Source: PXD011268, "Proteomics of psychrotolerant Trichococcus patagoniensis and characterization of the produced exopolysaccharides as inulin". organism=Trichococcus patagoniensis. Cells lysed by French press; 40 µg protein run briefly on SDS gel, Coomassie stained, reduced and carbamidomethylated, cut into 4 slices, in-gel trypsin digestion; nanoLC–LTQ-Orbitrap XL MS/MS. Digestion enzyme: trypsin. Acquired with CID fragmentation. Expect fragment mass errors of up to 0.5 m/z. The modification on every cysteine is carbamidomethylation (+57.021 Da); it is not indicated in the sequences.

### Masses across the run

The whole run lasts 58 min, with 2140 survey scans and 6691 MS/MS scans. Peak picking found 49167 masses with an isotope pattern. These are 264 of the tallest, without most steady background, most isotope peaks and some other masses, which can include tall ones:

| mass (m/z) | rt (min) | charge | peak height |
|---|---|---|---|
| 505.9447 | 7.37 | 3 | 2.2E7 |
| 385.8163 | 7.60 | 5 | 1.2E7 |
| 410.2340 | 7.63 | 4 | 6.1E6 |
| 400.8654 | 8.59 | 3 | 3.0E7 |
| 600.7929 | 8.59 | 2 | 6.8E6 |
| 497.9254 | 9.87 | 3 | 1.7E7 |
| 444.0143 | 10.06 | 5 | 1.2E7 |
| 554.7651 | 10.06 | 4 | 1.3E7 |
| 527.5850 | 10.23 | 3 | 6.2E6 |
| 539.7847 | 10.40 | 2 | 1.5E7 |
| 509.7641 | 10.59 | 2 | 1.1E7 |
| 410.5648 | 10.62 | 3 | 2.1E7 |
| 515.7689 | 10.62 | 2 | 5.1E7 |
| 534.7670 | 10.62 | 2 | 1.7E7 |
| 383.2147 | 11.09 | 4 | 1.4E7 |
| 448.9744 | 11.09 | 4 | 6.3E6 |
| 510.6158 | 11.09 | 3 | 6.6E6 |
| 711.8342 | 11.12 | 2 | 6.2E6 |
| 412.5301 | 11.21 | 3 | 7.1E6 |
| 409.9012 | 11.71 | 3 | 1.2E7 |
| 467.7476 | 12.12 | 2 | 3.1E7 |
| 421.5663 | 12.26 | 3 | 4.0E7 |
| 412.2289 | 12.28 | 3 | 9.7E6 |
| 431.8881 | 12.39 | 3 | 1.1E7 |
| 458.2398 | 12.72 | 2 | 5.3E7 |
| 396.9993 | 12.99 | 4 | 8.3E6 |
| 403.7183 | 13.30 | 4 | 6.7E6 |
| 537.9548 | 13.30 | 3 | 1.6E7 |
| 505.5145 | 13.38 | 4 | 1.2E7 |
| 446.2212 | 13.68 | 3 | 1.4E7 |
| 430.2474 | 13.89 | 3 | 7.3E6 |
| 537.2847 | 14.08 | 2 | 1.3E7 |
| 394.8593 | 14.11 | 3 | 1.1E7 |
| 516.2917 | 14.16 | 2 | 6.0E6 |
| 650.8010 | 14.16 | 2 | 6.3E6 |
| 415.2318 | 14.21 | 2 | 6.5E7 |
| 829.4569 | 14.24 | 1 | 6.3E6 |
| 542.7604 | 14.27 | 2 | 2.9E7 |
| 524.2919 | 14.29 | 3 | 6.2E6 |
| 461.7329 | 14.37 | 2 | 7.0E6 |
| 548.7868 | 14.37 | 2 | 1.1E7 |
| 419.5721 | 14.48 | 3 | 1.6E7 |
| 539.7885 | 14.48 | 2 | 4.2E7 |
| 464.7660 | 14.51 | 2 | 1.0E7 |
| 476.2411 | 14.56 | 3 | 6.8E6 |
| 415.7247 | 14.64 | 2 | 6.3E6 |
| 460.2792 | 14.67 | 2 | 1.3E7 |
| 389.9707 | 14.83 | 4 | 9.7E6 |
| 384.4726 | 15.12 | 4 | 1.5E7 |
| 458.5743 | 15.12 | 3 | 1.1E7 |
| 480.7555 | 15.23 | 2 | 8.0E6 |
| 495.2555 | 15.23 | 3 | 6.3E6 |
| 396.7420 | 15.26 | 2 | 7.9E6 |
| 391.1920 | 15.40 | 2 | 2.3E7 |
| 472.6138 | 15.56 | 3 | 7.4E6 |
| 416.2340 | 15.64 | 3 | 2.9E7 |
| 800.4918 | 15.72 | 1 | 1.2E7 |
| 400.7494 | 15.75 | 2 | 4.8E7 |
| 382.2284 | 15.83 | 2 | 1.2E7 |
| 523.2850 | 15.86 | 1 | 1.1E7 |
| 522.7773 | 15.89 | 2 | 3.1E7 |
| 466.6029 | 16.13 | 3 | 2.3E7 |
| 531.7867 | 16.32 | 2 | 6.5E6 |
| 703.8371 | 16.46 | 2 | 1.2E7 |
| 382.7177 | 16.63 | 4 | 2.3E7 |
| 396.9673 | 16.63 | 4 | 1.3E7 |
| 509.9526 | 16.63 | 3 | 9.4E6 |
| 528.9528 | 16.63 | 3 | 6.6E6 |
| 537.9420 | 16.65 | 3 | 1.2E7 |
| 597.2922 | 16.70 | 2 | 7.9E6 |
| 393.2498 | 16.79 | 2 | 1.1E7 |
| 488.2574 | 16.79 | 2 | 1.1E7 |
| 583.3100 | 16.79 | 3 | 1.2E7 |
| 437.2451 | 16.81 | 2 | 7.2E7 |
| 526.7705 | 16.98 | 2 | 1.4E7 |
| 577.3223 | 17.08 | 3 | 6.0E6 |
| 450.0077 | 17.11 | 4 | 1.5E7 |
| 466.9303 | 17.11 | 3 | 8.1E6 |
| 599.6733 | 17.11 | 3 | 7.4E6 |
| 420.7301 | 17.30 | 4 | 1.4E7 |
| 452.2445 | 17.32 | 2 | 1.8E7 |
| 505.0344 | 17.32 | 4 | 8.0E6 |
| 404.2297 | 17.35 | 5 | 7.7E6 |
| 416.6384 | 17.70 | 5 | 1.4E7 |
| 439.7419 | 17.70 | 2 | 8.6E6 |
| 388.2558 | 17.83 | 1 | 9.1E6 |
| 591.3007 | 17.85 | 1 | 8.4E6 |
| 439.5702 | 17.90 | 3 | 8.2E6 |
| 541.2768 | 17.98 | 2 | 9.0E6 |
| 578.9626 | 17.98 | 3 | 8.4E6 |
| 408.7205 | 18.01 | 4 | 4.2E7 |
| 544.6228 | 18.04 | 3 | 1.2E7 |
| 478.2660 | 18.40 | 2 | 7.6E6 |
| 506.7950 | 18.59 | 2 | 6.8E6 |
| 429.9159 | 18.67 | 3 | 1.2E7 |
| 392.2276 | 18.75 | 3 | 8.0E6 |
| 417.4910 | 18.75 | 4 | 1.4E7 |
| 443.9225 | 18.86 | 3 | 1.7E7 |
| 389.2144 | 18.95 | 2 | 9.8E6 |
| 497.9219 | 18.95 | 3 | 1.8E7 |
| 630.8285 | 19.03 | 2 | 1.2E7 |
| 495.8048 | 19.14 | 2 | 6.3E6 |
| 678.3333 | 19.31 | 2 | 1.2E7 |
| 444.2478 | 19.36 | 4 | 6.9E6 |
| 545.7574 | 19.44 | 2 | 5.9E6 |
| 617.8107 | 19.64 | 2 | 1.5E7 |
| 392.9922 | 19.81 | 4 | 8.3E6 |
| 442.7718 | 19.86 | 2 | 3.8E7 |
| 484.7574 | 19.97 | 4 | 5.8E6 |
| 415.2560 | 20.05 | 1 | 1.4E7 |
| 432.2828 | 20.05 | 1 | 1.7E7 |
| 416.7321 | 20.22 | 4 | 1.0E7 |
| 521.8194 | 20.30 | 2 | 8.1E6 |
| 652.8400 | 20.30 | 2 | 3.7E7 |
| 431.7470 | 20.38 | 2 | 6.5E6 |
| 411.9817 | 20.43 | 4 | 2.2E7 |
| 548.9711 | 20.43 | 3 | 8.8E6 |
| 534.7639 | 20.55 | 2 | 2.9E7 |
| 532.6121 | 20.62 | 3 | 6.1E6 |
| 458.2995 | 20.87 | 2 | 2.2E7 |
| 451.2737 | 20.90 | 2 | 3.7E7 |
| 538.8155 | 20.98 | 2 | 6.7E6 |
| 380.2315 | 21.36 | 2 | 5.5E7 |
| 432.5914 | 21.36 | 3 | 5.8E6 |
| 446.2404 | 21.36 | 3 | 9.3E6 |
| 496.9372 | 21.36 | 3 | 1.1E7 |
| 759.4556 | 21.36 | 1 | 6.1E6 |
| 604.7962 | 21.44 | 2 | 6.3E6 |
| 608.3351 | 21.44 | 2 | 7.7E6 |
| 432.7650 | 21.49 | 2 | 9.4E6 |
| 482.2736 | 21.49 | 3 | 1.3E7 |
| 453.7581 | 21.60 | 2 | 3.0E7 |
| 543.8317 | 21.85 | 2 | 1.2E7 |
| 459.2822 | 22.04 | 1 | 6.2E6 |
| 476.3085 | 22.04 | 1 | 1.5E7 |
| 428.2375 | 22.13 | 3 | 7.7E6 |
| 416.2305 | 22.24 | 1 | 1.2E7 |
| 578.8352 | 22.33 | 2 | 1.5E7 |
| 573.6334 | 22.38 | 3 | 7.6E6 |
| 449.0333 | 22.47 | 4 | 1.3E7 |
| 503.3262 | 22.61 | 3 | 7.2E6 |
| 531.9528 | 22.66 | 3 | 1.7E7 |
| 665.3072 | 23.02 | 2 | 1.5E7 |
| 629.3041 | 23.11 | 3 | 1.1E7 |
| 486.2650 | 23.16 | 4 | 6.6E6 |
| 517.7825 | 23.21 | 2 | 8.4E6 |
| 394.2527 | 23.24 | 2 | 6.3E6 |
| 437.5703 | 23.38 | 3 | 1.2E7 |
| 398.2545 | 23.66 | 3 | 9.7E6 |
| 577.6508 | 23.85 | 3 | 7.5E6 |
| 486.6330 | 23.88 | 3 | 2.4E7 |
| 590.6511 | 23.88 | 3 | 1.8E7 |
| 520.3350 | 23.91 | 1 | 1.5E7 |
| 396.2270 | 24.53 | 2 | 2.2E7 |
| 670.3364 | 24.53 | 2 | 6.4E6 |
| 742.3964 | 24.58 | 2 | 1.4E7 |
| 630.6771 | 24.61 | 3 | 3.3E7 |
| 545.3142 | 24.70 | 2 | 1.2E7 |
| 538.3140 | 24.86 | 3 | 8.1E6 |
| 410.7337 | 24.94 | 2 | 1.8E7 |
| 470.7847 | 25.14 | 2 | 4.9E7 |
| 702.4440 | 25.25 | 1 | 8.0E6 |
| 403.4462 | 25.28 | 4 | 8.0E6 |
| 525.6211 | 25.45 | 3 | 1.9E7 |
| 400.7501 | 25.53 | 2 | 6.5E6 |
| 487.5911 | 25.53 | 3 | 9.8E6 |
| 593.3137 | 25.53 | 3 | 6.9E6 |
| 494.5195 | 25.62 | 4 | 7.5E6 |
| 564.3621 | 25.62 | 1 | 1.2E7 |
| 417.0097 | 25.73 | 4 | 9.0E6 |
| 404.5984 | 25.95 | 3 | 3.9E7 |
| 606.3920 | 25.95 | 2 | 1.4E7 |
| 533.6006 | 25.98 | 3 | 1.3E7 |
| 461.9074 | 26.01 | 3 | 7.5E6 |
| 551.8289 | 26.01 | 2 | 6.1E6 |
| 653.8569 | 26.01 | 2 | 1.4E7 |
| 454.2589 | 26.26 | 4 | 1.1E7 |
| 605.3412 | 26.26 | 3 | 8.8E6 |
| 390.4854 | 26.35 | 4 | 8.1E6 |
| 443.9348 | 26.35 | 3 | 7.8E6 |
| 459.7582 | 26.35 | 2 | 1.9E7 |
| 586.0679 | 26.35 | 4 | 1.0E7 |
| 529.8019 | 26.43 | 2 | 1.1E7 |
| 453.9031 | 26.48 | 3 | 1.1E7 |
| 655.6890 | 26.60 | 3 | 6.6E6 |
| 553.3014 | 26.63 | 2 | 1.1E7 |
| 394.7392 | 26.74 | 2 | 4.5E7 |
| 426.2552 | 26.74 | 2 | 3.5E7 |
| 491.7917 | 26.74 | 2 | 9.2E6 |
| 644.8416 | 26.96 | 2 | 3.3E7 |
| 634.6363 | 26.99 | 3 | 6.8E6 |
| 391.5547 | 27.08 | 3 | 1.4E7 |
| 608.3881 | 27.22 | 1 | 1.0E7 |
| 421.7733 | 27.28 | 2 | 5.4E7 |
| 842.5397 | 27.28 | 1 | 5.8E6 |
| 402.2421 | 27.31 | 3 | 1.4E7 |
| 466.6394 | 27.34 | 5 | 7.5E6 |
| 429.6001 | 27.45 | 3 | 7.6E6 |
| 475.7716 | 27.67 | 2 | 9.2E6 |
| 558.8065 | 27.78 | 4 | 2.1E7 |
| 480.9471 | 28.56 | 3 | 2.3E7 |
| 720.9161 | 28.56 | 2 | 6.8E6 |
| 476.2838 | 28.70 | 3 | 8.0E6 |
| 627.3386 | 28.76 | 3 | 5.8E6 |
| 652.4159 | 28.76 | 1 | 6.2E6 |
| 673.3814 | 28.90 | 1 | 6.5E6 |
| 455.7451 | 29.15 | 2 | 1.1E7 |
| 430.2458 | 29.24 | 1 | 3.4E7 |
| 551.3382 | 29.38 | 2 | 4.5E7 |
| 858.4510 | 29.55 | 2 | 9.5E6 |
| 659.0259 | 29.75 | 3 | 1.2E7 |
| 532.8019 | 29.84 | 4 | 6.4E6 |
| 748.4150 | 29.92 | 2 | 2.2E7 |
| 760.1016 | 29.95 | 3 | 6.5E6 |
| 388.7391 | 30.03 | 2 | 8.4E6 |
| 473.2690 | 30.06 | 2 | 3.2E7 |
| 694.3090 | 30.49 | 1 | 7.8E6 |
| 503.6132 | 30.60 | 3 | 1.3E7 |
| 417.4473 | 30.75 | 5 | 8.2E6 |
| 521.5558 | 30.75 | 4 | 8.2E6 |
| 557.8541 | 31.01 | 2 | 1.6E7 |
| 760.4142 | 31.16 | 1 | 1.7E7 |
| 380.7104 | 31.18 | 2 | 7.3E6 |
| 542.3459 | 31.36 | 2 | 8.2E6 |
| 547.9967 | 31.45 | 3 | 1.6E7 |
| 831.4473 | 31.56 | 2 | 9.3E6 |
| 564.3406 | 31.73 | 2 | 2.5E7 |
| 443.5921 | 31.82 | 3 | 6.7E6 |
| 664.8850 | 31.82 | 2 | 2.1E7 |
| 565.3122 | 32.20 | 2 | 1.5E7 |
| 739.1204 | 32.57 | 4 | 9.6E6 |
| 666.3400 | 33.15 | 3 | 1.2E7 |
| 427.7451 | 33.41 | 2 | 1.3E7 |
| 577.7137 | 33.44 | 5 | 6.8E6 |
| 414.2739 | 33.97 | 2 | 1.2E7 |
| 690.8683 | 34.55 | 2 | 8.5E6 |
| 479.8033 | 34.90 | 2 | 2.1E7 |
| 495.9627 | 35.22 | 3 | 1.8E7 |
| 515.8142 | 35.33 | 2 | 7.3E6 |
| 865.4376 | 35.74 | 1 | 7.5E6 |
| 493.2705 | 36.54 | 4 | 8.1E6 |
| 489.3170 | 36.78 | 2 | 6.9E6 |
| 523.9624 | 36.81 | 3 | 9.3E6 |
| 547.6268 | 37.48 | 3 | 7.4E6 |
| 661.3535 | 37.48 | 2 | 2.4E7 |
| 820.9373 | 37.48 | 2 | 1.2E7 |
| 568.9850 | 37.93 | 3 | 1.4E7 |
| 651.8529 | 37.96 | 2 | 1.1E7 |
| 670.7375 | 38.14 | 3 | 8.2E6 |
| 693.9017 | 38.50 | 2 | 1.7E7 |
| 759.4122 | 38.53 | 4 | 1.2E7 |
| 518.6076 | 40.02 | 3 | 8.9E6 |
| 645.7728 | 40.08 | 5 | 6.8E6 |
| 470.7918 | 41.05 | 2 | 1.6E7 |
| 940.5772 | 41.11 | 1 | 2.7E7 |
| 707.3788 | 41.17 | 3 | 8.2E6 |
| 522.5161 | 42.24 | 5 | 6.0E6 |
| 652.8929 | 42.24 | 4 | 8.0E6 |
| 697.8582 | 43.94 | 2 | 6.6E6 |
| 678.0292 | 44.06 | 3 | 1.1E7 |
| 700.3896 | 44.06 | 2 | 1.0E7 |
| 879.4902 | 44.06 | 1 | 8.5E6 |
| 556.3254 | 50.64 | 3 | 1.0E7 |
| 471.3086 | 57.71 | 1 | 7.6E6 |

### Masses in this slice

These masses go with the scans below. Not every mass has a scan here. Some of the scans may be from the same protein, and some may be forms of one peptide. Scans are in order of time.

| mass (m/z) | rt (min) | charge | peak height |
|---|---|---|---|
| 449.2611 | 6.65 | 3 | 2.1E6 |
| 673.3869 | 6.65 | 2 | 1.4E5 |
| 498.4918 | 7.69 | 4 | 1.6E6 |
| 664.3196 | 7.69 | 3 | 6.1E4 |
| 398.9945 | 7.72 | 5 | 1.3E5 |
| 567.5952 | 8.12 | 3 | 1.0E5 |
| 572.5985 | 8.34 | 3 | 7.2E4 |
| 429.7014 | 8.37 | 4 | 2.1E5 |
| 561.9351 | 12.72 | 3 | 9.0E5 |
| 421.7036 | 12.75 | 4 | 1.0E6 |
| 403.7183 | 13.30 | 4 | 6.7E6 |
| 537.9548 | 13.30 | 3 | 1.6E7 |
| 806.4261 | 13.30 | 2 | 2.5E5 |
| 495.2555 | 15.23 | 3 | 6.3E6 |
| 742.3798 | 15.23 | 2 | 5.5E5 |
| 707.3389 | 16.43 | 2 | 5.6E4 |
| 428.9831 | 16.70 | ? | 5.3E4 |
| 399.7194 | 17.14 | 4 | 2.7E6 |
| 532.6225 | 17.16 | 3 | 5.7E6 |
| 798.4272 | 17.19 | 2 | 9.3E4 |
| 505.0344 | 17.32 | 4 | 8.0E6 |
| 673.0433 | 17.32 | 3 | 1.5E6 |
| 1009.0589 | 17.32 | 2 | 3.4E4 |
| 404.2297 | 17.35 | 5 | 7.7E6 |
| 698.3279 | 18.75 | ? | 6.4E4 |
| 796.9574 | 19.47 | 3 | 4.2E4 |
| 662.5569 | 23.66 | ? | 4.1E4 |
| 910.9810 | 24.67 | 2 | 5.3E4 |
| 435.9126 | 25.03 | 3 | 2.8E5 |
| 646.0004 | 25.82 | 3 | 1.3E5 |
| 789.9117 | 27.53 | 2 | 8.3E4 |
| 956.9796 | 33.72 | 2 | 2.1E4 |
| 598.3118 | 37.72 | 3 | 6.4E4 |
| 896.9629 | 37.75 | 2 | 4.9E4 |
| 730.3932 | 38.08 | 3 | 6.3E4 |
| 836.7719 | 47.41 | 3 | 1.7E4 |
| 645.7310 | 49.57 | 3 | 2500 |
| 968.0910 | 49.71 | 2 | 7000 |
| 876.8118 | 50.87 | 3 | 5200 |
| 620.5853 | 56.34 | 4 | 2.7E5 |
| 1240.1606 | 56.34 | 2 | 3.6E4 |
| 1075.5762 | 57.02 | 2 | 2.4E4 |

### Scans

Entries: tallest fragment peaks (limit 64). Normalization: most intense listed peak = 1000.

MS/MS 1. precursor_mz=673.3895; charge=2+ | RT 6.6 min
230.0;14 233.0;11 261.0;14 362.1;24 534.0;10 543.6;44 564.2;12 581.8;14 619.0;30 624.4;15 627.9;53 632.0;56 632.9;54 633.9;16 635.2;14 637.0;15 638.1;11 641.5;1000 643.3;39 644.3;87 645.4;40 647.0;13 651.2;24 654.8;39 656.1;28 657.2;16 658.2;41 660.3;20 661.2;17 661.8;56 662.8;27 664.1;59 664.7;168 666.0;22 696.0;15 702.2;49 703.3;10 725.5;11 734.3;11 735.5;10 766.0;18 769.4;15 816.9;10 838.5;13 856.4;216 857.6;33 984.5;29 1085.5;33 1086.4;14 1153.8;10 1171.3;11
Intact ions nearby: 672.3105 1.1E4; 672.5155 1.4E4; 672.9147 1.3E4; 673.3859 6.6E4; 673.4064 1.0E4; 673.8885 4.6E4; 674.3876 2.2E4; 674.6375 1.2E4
Rank 1: M[+15.9949]ITKPDKNKVR
Chance of being right: 99%
Interpreted peaks:
y7	856.4
y5	644.3
b6	702.2
y5 isotope	645.4
y9	1085.5
y8	984.5
b3	362.1
y9 isotope	1086.4
b6 isotope	703.3

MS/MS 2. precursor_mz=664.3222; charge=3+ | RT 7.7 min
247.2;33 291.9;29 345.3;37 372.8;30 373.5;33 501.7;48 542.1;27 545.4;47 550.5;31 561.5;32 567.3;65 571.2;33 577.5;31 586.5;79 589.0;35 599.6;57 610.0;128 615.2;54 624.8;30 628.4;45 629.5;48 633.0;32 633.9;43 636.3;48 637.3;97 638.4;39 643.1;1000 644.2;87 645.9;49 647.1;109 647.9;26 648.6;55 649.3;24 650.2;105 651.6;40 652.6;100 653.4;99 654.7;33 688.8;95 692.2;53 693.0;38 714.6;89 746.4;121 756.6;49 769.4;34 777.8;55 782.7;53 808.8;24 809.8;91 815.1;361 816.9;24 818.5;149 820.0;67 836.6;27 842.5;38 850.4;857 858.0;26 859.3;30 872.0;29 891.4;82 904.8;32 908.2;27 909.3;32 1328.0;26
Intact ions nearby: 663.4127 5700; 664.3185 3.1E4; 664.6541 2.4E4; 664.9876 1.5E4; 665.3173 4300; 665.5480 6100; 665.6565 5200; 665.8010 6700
Rank 1: YKAHDENNQAKM[+15.9949]GDVVR
Chance of being right: 99%
Interpreted peaks:
y15^2+	850.4
y14^2+	815.1
y16^3+	610.0
y13^2+	746.4
b11^2+	650.2
y12^2+	688.8
b14^2+	809.8
b12-H2O^2+	714.6
y8	891.4
b5	615.2
y6	692.2
b15^2+	859.3

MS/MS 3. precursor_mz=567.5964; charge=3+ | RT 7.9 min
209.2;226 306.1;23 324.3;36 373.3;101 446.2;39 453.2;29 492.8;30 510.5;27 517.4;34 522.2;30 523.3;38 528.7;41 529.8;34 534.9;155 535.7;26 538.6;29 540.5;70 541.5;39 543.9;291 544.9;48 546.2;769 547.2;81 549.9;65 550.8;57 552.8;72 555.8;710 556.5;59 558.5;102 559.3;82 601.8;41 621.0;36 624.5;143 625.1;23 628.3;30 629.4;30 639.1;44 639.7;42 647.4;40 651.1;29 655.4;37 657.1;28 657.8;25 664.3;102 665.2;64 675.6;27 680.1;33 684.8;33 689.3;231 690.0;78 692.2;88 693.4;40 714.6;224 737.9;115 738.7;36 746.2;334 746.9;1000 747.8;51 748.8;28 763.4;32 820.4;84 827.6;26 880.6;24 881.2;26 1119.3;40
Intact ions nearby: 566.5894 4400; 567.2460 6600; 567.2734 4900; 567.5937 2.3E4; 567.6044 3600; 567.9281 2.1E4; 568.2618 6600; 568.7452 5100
Relative to scan 2, this peptide measures about 290.18 Da lighter. Shared peaks include that scan's y6 and y12^2+. Shifted by that mass, divided by the ion's charge: that scan's b15^2+ to 714.6 (b13^2+ here).
Rank 1: AHDENN[+0.9840]QAKM[+15.9949]GDVVR
Chance of being right: 55%
Could also be: AHDEN[+0.9840]NQAKM[+15.9949]GDVVR (confidence 30%); AHDENNQ[+0.9840]AKM[+15.9949]GDVVR (confidence 10%)
Too few site-determining ions to place the modification firmly.
Interpreted peaks (top candidate):
y13^2+	746.9
y14^3+	543.9
y12^2+	689.3
b2	209.2
b13^2+	714.6
y13-H2O^2+	737.9
b6-H2O	664.3
y3	373.3
y6	692.2
y7	820.4
y6 isotope	693.4
y8^2+	446.2
b3	324.3
b4	453.2
y9^2+	510.5
b8	881.2
b3-H2O	306.1

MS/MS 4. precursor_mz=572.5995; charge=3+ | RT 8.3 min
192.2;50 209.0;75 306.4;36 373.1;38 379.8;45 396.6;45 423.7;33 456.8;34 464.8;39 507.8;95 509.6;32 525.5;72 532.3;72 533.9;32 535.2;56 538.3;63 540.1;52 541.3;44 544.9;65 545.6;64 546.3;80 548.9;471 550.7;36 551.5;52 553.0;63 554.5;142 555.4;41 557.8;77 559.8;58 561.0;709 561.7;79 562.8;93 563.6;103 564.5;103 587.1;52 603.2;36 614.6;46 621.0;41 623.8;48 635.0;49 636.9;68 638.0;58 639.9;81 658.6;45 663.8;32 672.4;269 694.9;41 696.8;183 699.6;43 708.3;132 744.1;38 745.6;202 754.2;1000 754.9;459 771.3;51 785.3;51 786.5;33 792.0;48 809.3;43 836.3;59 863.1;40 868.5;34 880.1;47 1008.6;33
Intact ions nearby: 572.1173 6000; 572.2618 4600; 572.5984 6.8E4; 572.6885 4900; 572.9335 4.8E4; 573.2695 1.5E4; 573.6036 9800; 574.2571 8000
Rank 1: AHDENNQAKM[+31.9898]GDVVR
Chance of being right: 90%
Interpreted peaks:
y13^2+	754.2
y14^3+	548.9
b12^2+	672.4
y13-H2O^2+ or y13-NH3^2+	745.6
y12^2+	696.8
y6	708.3
b2	209.0
y7	836.3
b14^2+	771.3
b7	809.3
y3	373.1

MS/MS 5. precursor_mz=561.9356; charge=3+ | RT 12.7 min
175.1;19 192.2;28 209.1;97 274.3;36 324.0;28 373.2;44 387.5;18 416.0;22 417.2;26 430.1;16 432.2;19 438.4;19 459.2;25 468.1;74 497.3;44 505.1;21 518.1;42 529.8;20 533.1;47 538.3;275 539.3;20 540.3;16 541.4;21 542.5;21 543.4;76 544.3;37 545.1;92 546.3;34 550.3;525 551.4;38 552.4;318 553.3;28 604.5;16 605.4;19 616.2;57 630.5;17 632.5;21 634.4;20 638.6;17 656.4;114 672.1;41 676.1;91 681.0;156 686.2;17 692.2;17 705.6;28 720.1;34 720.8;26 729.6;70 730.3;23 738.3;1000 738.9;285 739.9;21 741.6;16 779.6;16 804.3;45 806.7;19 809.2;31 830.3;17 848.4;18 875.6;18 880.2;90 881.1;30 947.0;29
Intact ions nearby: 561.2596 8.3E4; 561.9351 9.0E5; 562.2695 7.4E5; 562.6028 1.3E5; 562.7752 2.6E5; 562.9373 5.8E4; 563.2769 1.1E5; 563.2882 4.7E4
Against scan 4, the neutral mass is about 31.99 Da lighter. Shared peaks include scan 4's b2, b7 and y3. Moved by the same mass, divided by the ion's charge: that scan's b12^2+ to 656.4, y6 to 676.1, y7 to 804.3, y13^2+ to 738.3, y14^3+ to 538.3.
Rank 1: AHDENNQAKMGDVVR
Chance of being right: 99%
Interpreted peaks:
y13^2+	738.3
y10-H2O^2+	550.3
y14^3+	538.3
y12^2+ or b6	681.0
b12^2+	656.4
b2	209.1
y5	545.1
y6	676.1
b8	880.2
y11^2+	616.2
y7	804.3
y3	373.2
b7	809.2
b8 isotope	881.1
b13^2+	705.6
b3	324.0

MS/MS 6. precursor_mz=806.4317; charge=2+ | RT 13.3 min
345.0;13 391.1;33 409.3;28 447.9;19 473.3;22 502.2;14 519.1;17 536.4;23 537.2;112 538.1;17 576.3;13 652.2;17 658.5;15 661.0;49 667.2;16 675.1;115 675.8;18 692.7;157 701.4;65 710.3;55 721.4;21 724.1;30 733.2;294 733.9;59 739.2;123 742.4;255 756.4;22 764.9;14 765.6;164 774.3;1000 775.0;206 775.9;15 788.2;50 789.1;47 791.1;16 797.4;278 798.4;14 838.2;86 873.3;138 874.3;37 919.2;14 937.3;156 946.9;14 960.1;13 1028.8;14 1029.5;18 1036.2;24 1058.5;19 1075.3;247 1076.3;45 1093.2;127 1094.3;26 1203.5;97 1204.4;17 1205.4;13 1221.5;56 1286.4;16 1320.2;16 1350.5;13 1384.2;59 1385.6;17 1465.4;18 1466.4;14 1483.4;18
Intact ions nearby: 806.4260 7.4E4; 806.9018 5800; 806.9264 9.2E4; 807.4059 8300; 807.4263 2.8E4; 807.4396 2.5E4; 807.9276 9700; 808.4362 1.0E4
Rank 1: KVYQGVVVSDKM[+15.9949]DK
Chance of being right: 99%
Interpreted peaks:
b7	774.3
b13^2+ or y13-H2O^2+	733.2
precursor-H2O^2+	797.4
y13^2+	742.4
b10	1075.3
y12^2+	692.7
y8	937.3
b8	873.3
y10	1093.2
y6	739.2
b6	675.1
y4	537.2
b11	1203.5
y7	838.2
y11	1221.5
b8 isotope	874.3
y10 isotope	1094.3
y9	1036.2
b7-H2O	756.4
y4 isotope	538.1

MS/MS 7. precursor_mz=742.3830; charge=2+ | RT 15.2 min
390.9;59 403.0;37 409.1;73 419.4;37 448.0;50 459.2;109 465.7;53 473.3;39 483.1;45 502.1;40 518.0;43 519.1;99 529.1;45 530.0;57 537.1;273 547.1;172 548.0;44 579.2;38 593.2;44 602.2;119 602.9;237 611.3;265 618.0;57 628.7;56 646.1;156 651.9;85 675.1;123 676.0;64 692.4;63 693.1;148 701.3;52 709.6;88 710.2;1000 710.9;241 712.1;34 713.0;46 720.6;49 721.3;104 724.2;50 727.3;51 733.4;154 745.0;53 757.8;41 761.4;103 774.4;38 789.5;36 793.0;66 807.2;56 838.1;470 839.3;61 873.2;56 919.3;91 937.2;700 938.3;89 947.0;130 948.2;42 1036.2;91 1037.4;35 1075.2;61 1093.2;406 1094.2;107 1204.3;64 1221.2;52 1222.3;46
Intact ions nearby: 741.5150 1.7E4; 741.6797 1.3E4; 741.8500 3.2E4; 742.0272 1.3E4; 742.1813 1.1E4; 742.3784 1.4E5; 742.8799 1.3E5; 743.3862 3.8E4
Relative to scan 6, this peptide measures about 128.10 Da lighter. Recurring here: that scan's y4, y7, y8, y9, y10, y11 and y12^2+. Shifted by that mass: scan 6's b6 to 547.1 (b5 here), b7 to 646.1 (b6 here), b8 to 745.0 (b7 here), b10 to 947.0 (b9 here).
Rank 1: VYQGVVVSDKM[+15.9949]DK
Chance of being right: 99%
Interpreted peaks:
y8	937.2
y7	838.1
y10	1093.2
y4	537.1
y11^2+	611.3
b5	547.1
b6	646.1
precursor-H2O^2+	733.4
y12^2+	693.1
b9	947.0
y11-H2O^2+	602.2
y10 isotope	1094.2
a5 or y4-H2O	519.1
a9 or y8-H2O	919.3
y9	1036.2
y8 isotope	938.3
y5	651.9
y3	409.1
y7 isotope	839.3
b5-NH3	530.0
b7	745.0
y11	1221.2
b7-H2O	727.3
b4	448.0
b5 isotope	548.0
b9 isotope	948.2

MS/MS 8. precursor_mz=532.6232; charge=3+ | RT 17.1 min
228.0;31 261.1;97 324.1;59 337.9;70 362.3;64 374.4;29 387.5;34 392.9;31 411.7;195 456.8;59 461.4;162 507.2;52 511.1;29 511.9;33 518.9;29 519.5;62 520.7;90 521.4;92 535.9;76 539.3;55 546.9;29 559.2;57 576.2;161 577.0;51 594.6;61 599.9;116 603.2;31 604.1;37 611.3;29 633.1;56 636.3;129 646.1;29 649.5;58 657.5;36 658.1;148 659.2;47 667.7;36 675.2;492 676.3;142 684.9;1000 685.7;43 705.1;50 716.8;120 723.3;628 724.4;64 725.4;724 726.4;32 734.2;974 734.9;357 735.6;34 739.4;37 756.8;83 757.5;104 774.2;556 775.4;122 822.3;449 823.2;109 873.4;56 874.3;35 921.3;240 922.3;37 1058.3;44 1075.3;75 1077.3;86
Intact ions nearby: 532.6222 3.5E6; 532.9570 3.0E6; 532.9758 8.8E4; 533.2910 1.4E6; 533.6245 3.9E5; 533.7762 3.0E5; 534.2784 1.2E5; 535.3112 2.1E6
Compared with scan 6, this peptide measures about 16.00 Da lighter. Recurring here: that scan's b6, b7, b8 and b10. Shifted by that mass: scan 6's y4 to 521.4, y6 to 723.3, y7 to 822.3, y8 to 921.3, y10 to 1077.3.
Rank 1: KVYQGVVVSDKMDK
Chance of being right: 99%
Interpreted peaks:
y12^2+	684.9
y13^2+	734.2
b13^2+	725.4
y6	723.3
b7	774.2
b6	675.2
y7	822.3
y8	921.3
y7^2+	411.7
y8^2+	461.4
b5	576.2
b6-NH3	658.1
b6 isotope	676.3
y5	636.3
b7 isotope	775.4
b13-NH3^2+ or b13-H2O^2+	716.8
y7 isotope	823.2
y4^2+	261.1
y4	521.4
y10	1077.3
b10	1075.3
y6 isotope	724.4
b5-NH3	559.2
b8	873.4
y10^2+	539.3
b6-NH3 isotope	659.2
y8 isotope	922.3
b8 isotope	874.3
y11^2+	603.2
b2	228.0

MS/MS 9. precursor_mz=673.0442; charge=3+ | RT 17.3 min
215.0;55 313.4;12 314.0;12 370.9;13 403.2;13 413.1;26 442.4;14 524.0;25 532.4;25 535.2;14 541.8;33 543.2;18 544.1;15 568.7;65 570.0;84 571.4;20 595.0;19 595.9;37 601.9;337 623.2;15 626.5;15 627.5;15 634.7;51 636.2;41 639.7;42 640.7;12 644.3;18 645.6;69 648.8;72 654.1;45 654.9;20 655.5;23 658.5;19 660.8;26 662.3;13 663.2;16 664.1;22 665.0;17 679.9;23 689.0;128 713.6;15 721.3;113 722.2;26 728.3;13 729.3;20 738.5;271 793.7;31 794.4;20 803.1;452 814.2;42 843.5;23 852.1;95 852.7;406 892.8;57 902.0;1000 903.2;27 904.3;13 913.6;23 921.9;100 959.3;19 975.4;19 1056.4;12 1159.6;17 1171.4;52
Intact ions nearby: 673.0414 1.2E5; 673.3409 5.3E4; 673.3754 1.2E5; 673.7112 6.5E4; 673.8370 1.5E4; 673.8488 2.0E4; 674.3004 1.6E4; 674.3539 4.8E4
Rank 1: TIVVEVSTTKTHPTYGKR
Chance of being right: 99%
Interpreted peaks:
y16^2+	902.0
y14^2+	803.1
y15^2+	852.7
y16^3+	601.9
y13^2+	738.5
y12^2+	689.0
y6	721.3
b17^2+	921.9
b12^2+	648.8
y11^2+	645.6
b2	215.0
y6 isotope	722.2
y15-H2O^2+	843.5
y12-H2O^2+	679.9

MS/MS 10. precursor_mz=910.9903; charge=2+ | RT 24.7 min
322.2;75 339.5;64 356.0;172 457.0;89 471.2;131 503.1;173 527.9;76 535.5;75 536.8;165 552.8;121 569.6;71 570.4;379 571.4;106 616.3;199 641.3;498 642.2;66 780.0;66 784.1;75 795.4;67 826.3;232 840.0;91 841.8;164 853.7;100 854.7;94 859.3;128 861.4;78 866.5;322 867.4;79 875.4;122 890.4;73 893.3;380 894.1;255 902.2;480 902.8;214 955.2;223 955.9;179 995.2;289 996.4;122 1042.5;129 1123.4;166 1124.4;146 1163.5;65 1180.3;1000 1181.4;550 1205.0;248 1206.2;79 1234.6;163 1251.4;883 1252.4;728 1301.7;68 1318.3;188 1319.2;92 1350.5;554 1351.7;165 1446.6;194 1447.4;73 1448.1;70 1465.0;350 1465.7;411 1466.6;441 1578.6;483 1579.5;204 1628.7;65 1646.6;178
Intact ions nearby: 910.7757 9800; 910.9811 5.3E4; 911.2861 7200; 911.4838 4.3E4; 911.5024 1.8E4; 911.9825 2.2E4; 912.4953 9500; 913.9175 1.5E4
Rank 1: NKIDVAGQESYIQTVR
Chance of being right: 99%
Interpreted peaks:
y10	1180.3
y11	1251.4
y11 isotope	1252.4
y12	1350.5
y10 isotope	1181.4
b6	641.3
y14	1578.6
precursor-H2O^2+	902.2
y13 isotope	1466.6
y13	1465.7
b5	570.4
y7	866.5
y8	995.2
b8	826.3
b9	955.2
y14 isotope	1579.5
y5	616.3
b13	1446.6
b15	1646.6
y4	503.1
b3	356.0
y9	1123.4
y11-NH3	1234.6
y9 isotope	1124.4
b4	471.2
b10	1042.5
y8 isotope	996.4
b5 isotope	571.4
y15^2+	853.7
y7 isotope	867.4
b13 isotope	1447.4
b12-NH3	1301.7
b6 isotope	642.2
y10-NH3	1163.5
b15-H2O	1628.7

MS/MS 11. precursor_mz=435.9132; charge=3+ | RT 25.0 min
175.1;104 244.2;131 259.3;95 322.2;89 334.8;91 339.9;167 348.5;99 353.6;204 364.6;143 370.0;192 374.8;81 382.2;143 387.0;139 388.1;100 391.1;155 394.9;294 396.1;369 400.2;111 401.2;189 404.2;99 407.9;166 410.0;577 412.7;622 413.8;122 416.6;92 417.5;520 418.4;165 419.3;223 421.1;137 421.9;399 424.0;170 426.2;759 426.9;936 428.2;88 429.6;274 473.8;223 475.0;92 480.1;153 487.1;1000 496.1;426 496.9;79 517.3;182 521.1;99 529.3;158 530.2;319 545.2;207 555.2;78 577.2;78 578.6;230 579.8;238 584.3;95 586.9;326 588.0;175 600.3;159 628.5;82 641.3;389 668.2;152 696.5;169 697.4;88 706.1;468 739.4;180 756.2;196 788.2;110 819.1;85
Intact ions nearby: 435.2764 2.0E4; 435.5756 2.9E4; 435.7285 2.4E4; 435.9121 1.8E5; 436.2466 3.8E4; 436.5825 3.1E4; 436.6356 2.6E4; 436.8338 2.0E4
Rank 1: FGKPIYLPNEK
Chance of being right: 50%
Could also be: HLHEPNFALVK at M+1 (confidence 15%)
More than one sequence is compatible with the scan.
Interpreted peaks (top candidate):
y4 or y8^2+	487.1
y10^2+	579.8
y5	600.3
y6^2+	382.2

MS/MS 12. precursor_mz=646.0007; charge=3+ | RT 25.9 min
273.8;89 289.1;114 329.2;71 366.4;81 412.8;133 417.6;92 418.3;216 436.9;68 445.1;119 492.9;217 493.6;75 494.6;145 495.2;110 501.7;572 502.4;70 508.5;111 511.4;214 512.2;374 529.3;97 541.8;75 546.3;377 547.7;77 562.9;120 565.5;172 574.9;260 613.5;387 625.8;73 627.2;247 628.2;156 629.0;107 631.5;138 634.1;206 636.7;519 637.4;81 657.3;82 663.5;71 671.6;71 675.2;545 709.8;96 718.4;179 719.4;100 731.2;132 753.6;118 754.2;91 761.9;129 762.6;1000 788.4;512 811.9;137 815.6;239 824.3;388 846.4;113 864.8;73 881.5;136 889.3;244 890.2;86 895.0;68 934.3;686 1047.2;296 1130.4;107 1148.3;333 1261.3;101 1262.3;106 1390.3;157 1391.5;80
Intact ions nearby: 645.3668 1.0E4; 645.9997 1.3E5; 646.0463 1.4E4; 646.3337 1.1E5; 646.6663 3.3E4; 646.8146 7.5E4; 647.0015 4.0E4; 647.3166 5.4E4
Rank 1: [-17.0265]-QTTVSYRDLTIEKENR
Chance of being right: 99%
Interpreted peaks:
y12^2+	762.6
b8	934.3
y8^2+	501.7
y5	675.2
y6	788.4
b14^2+	824.3
y4	546.3
b10	1148.3
b9	1047.2
b10^2+	574.9
y7	889.3
y3	418.3
b11^2+	631.5
y13^2+	811.9
b15^2+	881.5
b4	412.8
y7^2+	445.1
y2	289.1
b10-H2O	1130.4
b11	1261.3
y11-H2O^2+	709.8
y7 isotope	890.2
y13^3+	541.8

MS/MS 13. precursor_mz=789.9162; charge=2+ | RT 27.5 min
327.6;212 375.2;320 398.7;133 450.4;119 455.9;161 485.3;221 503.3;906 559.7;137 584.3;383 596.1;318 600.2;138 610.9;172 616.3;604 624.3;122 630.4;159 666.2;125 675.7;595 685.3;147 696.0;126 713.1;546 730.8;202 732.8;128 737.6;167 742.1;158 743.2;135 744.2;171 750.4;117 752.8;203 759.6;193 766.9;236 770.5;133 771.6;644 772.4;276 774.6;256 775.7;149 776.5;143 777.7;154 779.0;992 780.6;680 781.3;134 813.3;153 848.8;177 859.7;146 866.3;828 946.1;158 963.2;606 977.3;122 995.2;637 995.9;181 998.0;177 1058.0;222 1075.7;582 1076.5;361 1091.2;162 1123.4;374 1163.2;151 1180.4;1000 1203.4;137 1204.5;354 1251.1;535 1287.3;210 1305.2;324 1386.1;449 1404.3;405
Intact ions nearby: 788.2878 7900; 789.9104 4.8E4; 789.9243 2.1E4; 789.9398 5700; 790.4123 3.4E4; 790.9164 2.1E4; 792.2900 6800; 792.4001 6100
Compared with scan 10, this peptide measures about 242.15 Da lighter. The peaks in common include that scan's y4, y5, y7, y8, y9 and y10. Moved by the same mass: that scan's b8 to 584.3 (b6 here), b9 to 713.1 (b7 here), b13 to 1204.5 (b11 here).
Rank 1: IDVAGQESYIQTVR
Chance of being right: 99%
Interpreted peaks:
y10	1180.4
y4	503.3
y7	866.3
precursor-H2O^2+	780.6
y8	995.2
b9	963.2
y5	616.3
y12^2+	675.7
b7	713.1
b6	584.3
y9	1123.4
b11	1204.5
b12	1305.2
y3	375.2
b5	455.9
b9-NH3	946.1
y8-H2O	977.3

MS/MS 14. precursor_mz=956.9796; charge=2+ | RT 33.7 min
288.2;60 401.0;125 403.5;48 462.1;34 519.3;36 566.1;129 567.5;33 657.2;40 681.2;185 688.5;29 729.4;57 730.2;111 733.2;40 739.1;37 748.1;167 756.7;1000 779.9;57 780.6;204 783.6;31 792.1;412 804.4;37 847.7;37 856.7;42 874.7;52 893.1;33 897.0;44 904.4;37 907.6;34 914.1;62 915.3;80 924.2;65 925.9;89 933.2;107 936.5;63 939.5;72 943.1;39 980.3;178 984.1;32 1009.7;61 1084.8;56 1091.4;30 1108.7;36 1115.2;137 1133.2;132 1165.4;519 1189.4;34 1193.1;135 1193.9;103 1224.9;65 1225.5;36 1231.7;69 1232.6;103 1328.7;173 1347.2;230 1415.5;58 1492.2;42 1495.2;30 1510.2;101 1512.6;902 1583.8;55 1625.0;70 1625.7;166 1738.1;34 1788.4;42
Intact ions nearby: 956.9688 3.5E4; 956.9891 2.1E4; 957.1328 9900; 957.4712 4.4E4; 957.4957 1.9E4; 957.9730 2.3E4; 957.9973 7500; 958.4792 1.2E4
Rank 1: LSEAPSYGQSIVDYDIR
Chance of being right: 99%
Interpreted peaks:
y13^2+	756.7
y13	1512.6
y10	1165.4
y14^2+	792.1
b13	1347.2
y5	681.2
y8	980.3
y11	1328.7
b7	748.1
b15	1625.7
b11-H2O	1115.2
b11	1133.2
y4	566.1
b4	401.0
b7-H2O	730.2
b9	933.2
b12	1232.6
b9-H2O	915.3
y2	288.2
y12	1415.5
y14	1583.8
y15^2+	856.7
y9-NH3	1091.4

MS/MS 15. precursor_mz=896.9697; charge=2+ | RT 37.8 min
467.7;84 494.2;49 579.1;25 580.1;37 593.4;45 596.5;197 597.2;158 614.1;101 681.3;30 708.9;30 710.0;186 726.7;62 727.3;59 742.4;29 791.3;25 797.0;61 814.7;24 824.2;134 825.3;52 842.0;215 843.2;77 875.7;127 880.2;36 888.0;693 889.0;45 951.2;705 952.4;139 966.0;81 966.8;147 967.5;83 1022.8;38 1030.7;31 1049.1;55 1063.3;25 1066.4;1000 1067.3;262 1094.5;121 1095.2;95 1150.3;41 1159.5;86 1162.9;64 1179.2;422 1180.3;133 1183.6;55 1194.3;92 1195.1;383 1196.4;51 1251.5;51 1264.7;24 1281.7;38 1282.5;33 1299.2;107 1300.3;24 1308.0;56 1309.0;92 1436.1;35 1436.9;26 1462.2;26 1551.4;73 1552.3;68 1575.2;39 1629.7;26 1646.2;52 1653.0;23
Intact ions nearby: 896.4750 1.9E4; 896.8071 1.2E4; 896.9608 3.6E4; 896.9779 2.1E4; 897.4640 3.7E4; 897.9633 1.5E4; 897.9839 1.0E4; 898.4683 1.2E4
Rank 1: QLDQEIDPNFVYIAK
Chance of being right: 99%
Interpreted peaks:
y9	1066.4
y8	951.2
precursor-H2O^2+	888.0
y10	1179.2
y9 isotope	1067.3
b7	842.0
b6-NH3	710.0
b5-NH3	597.2
y10 isotope	1180.3
b11	1299.2
b5	614.1
b7 isotope	843.2
y13	1551.4
y13 isotope	1552.3
y4	494.2
b12	1462.2
b11 isotope	1300.3

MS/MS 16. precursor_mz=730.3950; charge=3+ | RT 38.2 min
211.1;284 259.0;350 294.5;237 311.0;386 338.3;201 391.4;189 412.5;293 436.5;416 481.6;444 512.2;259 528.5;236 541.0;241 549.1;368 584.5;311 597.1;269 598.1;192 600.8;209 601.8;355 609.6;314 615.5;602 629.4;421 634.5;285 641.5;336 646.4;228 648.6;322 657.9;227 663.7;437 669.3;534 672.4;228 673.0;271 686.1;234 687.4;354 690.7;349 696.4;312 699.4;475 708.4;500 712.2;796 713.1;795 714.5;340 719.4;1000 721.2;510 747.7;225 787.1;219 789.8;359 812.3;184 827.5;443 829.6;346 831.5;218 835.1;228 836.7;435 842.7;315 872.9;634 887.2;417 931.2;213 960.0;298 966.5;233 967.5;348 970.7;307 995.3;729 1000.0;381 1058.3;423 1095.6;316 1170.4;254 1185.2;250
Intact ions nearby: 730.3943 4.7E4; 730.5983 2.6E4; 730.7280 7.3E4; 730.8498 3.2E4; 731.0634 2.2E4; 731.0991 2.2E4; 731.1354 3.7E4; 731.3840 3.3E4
Rank 1: unknown

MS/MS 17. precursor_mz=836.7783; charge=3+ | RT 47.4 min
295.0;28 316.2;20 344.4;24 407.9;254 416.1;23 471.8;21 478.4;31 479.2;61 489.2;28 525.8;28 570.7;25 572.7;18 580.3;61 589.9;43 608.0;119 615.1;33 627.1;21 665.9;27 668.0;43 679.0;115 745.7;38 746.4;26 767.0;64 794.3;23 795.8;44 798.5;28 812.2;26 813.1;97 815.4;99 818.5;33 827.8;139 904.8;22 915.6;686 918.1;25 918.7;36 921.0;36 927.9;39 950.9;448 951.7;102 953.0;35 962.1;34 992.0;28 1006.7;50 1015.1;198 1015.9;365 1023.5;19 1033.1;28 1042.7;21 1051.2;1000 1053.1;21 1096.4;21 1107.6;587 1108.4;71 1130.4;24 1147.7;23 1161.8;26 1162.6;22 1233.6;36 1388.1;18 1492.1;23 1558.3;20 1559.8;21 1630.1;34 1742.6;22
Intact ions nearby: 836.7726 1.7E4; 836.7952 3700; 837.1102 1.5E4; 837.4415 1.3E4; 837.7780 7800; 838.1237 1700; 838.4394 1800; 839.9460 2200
Rank 1: M[+15.9949]FLAEAPIEGSWIELHPVPLSR
Chance of being right: 90%
Interpreted peaks:
y19^2+	1051.2
y16^2+	915.6
y20^2+	1107.6
y17^2+	950.9
y18^2+	1015.9
b3	407.9
b5	608.0
b6	679.0
b4	479.2
b14^2+	795.8
y6	668.0
y13^2+	745.7
b16^2+	921.0
b2	295.0

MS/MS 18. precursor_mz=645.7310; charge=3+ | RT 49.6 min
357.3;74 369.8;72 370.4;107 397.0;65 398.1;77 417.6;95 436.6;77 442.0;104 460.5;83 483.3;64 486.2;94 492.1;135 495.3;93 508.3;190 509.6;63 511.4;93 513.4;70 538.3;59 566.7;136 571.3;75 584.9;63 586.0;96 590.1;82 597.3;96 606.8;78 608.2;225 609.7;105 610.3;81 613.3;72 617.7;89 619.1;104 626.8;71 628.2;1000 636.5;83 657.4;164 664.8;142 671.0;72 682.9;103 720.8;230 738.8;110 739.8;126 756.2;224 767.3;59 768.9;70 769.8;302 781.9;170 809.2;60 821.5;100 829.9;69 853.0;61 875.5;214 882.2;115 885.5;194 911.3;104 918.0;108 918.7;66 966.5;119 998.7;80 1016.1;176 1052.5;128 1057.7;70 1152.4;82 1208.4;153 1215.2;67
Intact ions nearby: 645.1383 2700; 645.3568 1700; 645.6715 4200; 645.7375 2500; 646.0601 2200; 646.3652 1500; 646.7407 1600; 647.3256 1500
Rank 1: LANVPILPVVYQGPLTLK
Chance of being right: 99%
Interpreted peaks:
y6	628.2
y14^2+	769.8
y13^2+	720.8
b6 or y11^2+	608.2
y7	756.2
y12^2+	664.8
y17^2+	911.3
b13^2+	682.9
b5	495.3
b11^2+ or b6-H2O	590.1
b4	398.1
y5	571.3
y9^2+	509.6

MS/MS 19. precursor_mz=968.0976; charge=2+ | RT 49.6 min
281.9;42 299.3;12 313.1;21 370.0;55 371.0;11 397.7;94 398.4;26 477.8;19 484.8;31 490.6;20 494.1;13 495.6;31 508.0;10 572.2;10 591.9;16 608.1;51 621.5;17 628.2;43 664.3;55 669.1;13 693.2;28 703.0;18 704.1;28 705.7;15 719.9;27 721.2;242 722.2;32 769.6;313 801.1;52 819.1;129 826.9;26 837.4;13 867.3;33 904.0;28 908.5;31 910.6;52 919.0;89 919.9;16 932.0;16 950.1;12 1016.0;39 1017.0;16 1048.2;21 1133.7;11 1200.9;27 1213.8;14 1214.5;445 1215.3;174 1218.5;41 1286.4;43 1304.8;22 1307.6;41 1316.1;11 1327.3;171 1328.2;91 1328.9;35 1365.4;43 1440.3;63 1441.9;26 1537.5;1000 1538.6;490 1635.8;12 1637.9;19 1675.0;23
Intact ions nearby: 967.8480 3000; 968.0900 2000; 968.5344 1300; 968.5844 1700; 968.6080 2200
Rank 1: LANVPILPVVYQGPLTLK
Chance of being right: 90%
Interpreted peaks:
y14	1537.5
y14 isotope	1538.6
y11	1214.5
y14^2+	769.6
b7	721.2
y11 isotope	1215.3
y15^2+	819.1
y12^2+	664.3
a4	370.0
b6	608.1
y6	628.2
b3-NH3	281.9
b12	1307.6
b7 isotope	722.2
a7	693.2

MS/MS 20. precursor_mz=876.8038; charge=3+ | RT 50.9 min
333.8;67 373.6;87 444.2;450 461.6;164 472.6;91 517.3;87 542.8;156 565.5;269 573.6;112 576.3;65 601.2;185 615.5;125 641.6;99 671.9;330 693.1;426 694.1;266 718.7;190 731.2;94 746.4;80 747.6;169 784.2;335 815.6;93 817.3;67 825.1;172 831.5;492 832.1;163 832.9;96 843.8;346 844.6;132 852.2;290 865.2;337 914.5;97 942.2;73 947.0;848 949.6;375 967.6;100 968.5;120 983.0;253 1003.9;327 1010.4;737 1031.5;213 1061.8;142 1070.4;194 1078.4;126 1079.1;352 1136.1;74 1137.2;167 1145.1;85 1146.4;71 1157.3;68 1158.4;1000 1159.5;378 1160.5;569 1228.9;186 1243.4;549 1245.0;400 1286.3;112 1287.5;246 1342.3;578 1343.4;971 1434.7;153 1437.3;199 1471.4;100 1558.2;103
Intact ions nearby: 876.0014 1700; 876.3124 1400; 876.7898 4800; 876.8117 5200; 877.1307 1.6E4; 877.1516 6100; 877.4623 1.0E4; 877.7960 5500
Rank 1: VSGLDHGADDYIVKPFAIEELLAR
Chance of being right: 99%
Interpreted peaks:
y10	1158.4
y18^2+	1010.4
b13	1342.3
b12	1243.4
y14^2+	831.5
y12^2+	693.1
y10 isotope	1159.5
b18^2+	949.6
y19^2+ or b20^2+	1079.1
y23^3+	843.8
b15^2+	784.2
b13^2+	671.9
b9	852.2
b11^2+	565.5
y5	601.2
y8	914.5
b21^2+	1136.1
b7^2+	333.8

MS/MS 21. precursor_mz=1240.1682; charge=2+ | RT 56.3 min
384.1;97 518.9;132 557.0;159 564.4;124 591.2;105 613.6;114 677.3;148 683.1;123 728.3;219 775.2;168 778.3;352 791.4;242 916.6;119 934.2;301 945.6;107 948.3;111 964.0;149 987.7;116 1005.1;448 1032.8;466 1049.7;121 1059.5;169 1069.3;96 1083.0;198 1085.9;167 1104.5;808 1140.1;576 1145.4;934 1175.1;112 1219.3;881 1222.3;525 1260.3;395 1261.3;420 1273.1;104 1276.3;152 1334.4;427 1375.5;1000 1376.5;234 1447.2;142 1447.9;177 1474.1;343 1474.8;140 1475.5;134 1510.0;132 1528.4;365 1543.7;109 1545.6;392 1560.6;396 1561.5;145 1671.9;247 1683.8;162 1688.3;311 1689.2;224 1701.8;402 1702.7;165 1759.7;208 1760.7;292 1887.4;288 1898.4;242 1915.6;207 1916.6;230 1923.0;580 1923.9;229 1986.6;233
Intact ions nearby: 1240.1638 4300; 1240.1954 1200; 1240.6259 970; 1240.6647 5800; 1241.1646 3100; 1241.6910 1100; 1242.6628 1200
Rank 1: SNKNIYAQLIDDVAGVTLASASTK
Chance of being right: 99%
Interpreted peaks:
b12	1375.5
b10	1145.4
y13	1219.3
y12	1104.5
y19	1923.0
y22^2+	1140.1
y11	1005.1
y14	1334.4
b16	1701.8
y16	1560.6
b11	1260.3
b14	1545.6
y8	778.3
y10	934.2
b7	791.4
b12 isotope	1376.5
b18 isotope	1916.6
y19 isotope	1923.9
y18	1759.7
b18	1915.6
b16 isotope	1702.7
b16-H2O	1683.8
b5	557.0
y7	677.3
y16 isotope	1561.5
b13	1474.8
y16-NH3	1543.7

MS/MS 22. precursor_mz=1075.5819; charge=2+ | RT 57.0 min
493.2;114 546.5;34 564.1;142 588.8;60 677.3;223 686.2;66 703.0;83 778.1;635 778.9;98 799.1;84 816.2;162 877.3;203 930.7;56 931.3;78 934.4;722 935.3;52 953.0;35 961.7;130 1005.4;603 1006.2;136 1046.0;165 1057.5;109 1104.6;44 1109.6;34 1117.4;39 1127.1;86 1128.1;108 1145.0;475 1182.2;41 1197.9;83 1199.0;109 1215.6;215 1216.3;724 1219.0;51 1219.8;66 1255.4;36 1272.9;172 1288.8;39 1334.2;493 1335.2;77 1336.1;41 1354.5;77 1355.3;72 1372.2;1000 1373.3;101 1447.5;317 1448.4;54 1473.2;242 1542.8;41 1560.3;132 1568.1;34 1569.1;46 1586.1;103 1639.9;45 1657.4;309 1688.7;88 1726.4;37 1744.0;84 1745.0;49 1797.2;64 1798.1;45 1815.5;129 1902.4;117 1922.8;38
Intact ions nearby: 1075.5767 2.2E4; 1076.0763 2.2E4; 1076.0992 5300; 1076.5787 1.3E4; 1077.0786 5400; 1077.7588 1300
Compared with scan 21, this peptide measures about 329.17 Da lighter. Recurring here: scan 21's y7, y8, y10, y11, y12, y14 and y19. Moved by the same mass: scan 21's b10 to 816.2 (b7 here), b11 to 931.3 (b8 here), b12 to 1046.0 (b9 here), b14 to 1216.3 (b11 here).
Rank 1: NIYAQLIDDVAGVTLASASTK
Chance of being right: 99%
Interpreted peaks:
b11	1216.3
y10	934.4
y8	778.1
y11	1005.4
y14	1334.2
y15	1447.5
b16	1657.4
y7	677.3
y9	877.3
b9	1046.0
b7	816.2
y6	564.1
y11 isotope	1006.2
y19^2+	961.7
y5	493.2
y8 isotope	778.9
y17	1688.7
b7-NH3	799.1
b6	703.0
b8	931.3
b13-H2O	1354.5
y14 isotope	1335.2
b6-NH3	686.2
y15 isotope	1448.4
y10 isotope	935.3
y12	1104.6
a10	1117.4
y19	1922.8
b12-H2O	1255.4
y19-H2O^2+	953.0

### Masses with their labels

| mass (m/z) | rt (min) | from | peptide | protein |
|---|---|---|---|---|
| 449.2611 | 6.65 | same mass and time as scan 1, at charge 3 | M[+15.9949]ITKPDKNKVR | rplR |
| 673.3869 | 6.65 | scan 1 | M[+15.9949]ITKPDKNKVR | rplR |
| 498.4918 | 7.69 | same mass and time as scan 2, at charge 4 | YKAHDENNQAKM[+15.9949]GDVVR | rpsQ |
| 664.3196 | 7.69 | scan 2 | YKAHDENNQAKM[+15.9949]GDVVR | rpsQ |
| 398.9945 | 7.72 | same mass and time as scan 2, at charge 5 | YKAHDENNQAKM[+15.9949]GDVVR | rpsQ |
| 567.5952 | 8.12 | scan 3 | AHDENN[+0.9840]QAKM[+15.9949]GDVVR (site uncertain) | rpsQ |
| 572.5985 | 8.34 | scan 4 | AHDENNQAKM[+31.9898]GDVVR | rpsQ |
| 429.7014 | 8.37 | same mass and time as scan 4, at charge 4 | AHDENNQAKM[+31.9898]GDVVR | rpsQ |
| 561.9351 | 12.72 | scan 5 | AHDENNQAKMGDVVR | rpsQ |
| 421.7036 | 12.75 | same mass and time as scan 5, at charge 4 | AHDENNQAKMGDVVR | rpsQ |
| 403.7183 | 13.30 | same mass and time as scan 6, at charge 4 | KVYQGVVVSDKM[+15.9949]DK | rpsQ |
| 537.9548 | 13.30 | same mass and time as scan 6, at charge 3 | KVYQGVVVSDKM[+15.9949]DK | rpsQ |
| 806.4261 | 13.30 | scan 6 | KVYQGVVVSDKM[+15.9949]DK | rpsQ |
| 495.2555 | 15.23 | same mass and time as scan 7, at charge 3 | VYQGVVVSDKM[+15.9949]DK | rpsQ |
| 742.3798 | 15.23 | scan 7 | VYQGVVVSDKM[+15.9949]DK | rpsQ |
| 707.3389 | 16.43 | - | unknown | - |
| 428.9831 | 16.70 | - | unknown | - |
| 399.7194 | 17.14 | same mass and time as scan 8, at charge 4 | KVYQGVVVSDKMDK | rpsQ |
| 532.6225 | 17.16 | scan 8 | KVYQGVVVSDKMDK | rpsQ |
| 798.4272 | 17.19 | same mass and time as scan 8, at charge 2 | KVYQGVVVSDKMDK | rpsQ |
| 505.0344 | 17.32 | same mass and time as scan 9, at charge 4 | TIVVEVSTTKTHPTYGKR | rpsQ |
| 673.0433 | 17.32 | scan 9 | TIVVEVSTTKTHPTYGKR | rpsQ |
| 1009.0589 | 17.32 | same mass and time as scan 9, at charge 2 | TIVVEVSTTKTHPTYGKR | rpsQ |
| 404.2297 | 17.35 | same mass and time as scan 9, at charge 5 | TIVVEVSTTKTHPTYGKR | rpsQ |
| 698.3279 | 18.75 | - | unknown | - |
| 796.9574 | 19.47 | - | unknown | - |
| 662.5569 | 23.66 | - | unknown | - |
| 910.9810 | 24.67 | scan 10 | NKIDVAGQESYIQTVR | DNA-binding response OmpR family regulator (A0A2T5ILF3) |
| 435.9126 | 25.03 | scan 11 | FGKPIYLPNEK (only a guess) | 1-acyl-sn-glycerol-3-phosphate acyltransferase (A0A2T5IKB8), if the peptide is right |
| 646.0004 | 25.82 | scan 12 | [-17.0265]-QTTVSYRDLTIEKENR | DNA-binding response OmpR family regulator (A0A2T5ILF3) |
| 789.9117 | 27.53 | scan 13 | IDVAGQESYIQTVR | DNA-binding response OmpR family regulator (A0A2T5ILF3) |
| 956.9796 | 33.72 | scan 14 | LSEAPSYGQSIVDYDIR | Sporulation initiation inhibitor protein Soj (A0A2T5IIF2) |
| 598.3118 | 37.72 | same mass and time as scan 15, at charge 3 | QLDQEIDPNFVYIAK | 1-acyl-sn-glycerol-3-phosphate acyltransferase (A0A2T5IKB8) |
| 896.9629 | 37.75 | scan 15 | QLDQEIDPNFVYIAK | 1-acyl-sn-glycerol-3-phosphate acyltransferase (A0A2T5IKB8) |
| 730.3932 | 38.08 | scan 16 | unknown | - |
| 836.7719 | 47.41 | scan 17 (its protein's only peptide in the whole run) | M[+15.9949]FLAEAPIEGSWIELHPVPLSR | Putative small secreted protein (A0A2T5IQY3) (rests on one peptide) |
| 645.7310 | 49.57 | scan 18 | LANVPILPVVYQGPLTLK | 1-acyl-sn-glycerol-3-phosphate acyltransferase (A0A2T5IKB8) |
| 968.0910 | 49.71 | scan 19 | LANVPILPVVYQGPLTLK | 1-acyl-sn-glycerol-3-phosphate acyltransferase (A0A2T5IKB8) |
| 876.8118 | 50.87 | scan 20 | VSGLDHGADDYIVKPFAIEELLAR | DNA-binding response OmpR family regulator (A0A2T5ILF3) |
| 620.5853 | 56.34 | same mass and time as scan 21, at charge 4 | SNKNIYAQLIDDVAGVTLASASTK | rplR |
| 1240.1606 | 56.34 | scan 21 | SNKNIYAQLIDDVAGVTLASASTK | rplR |
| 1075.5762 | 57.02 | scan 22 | NIYAQLIDDVAGVTLASASTK | rplR |

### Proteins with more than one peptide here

- Scans 1, 21 and 22: 3 peptides of Large ribosomal subunit protein uL18 (rplR, A0A2T5IP88). These scans cover residues 1-11 and 36-59 of its 118 residues.
- Scans 2, 3, 4, 5, 6, 7, 8 and 9: 5 peptides of Small ribosomal subunit protein uS17 (rpsQ, A0A2T5IP95). These scans cover residues 9-40 and 47-63 of its 88 residues.
- Scans 10, 12, 13 and 20: 4 peptides of DNA-binding response OmpR family regulator (C8U37_10722, A0A2T5ILF3). These scans cover residues 93-116, 135-150 and 210-225 of its 233 residues.
- Scans 15, 18 and 19: 2 peptides of 1-acyl-sn-glycerol-3-phosphate acyltransferase (C8U37_10917, A0A2T5IKB8). These scans cover residues 132-149 and 191-205 of its 205 residues. Scan 11 may belong here too.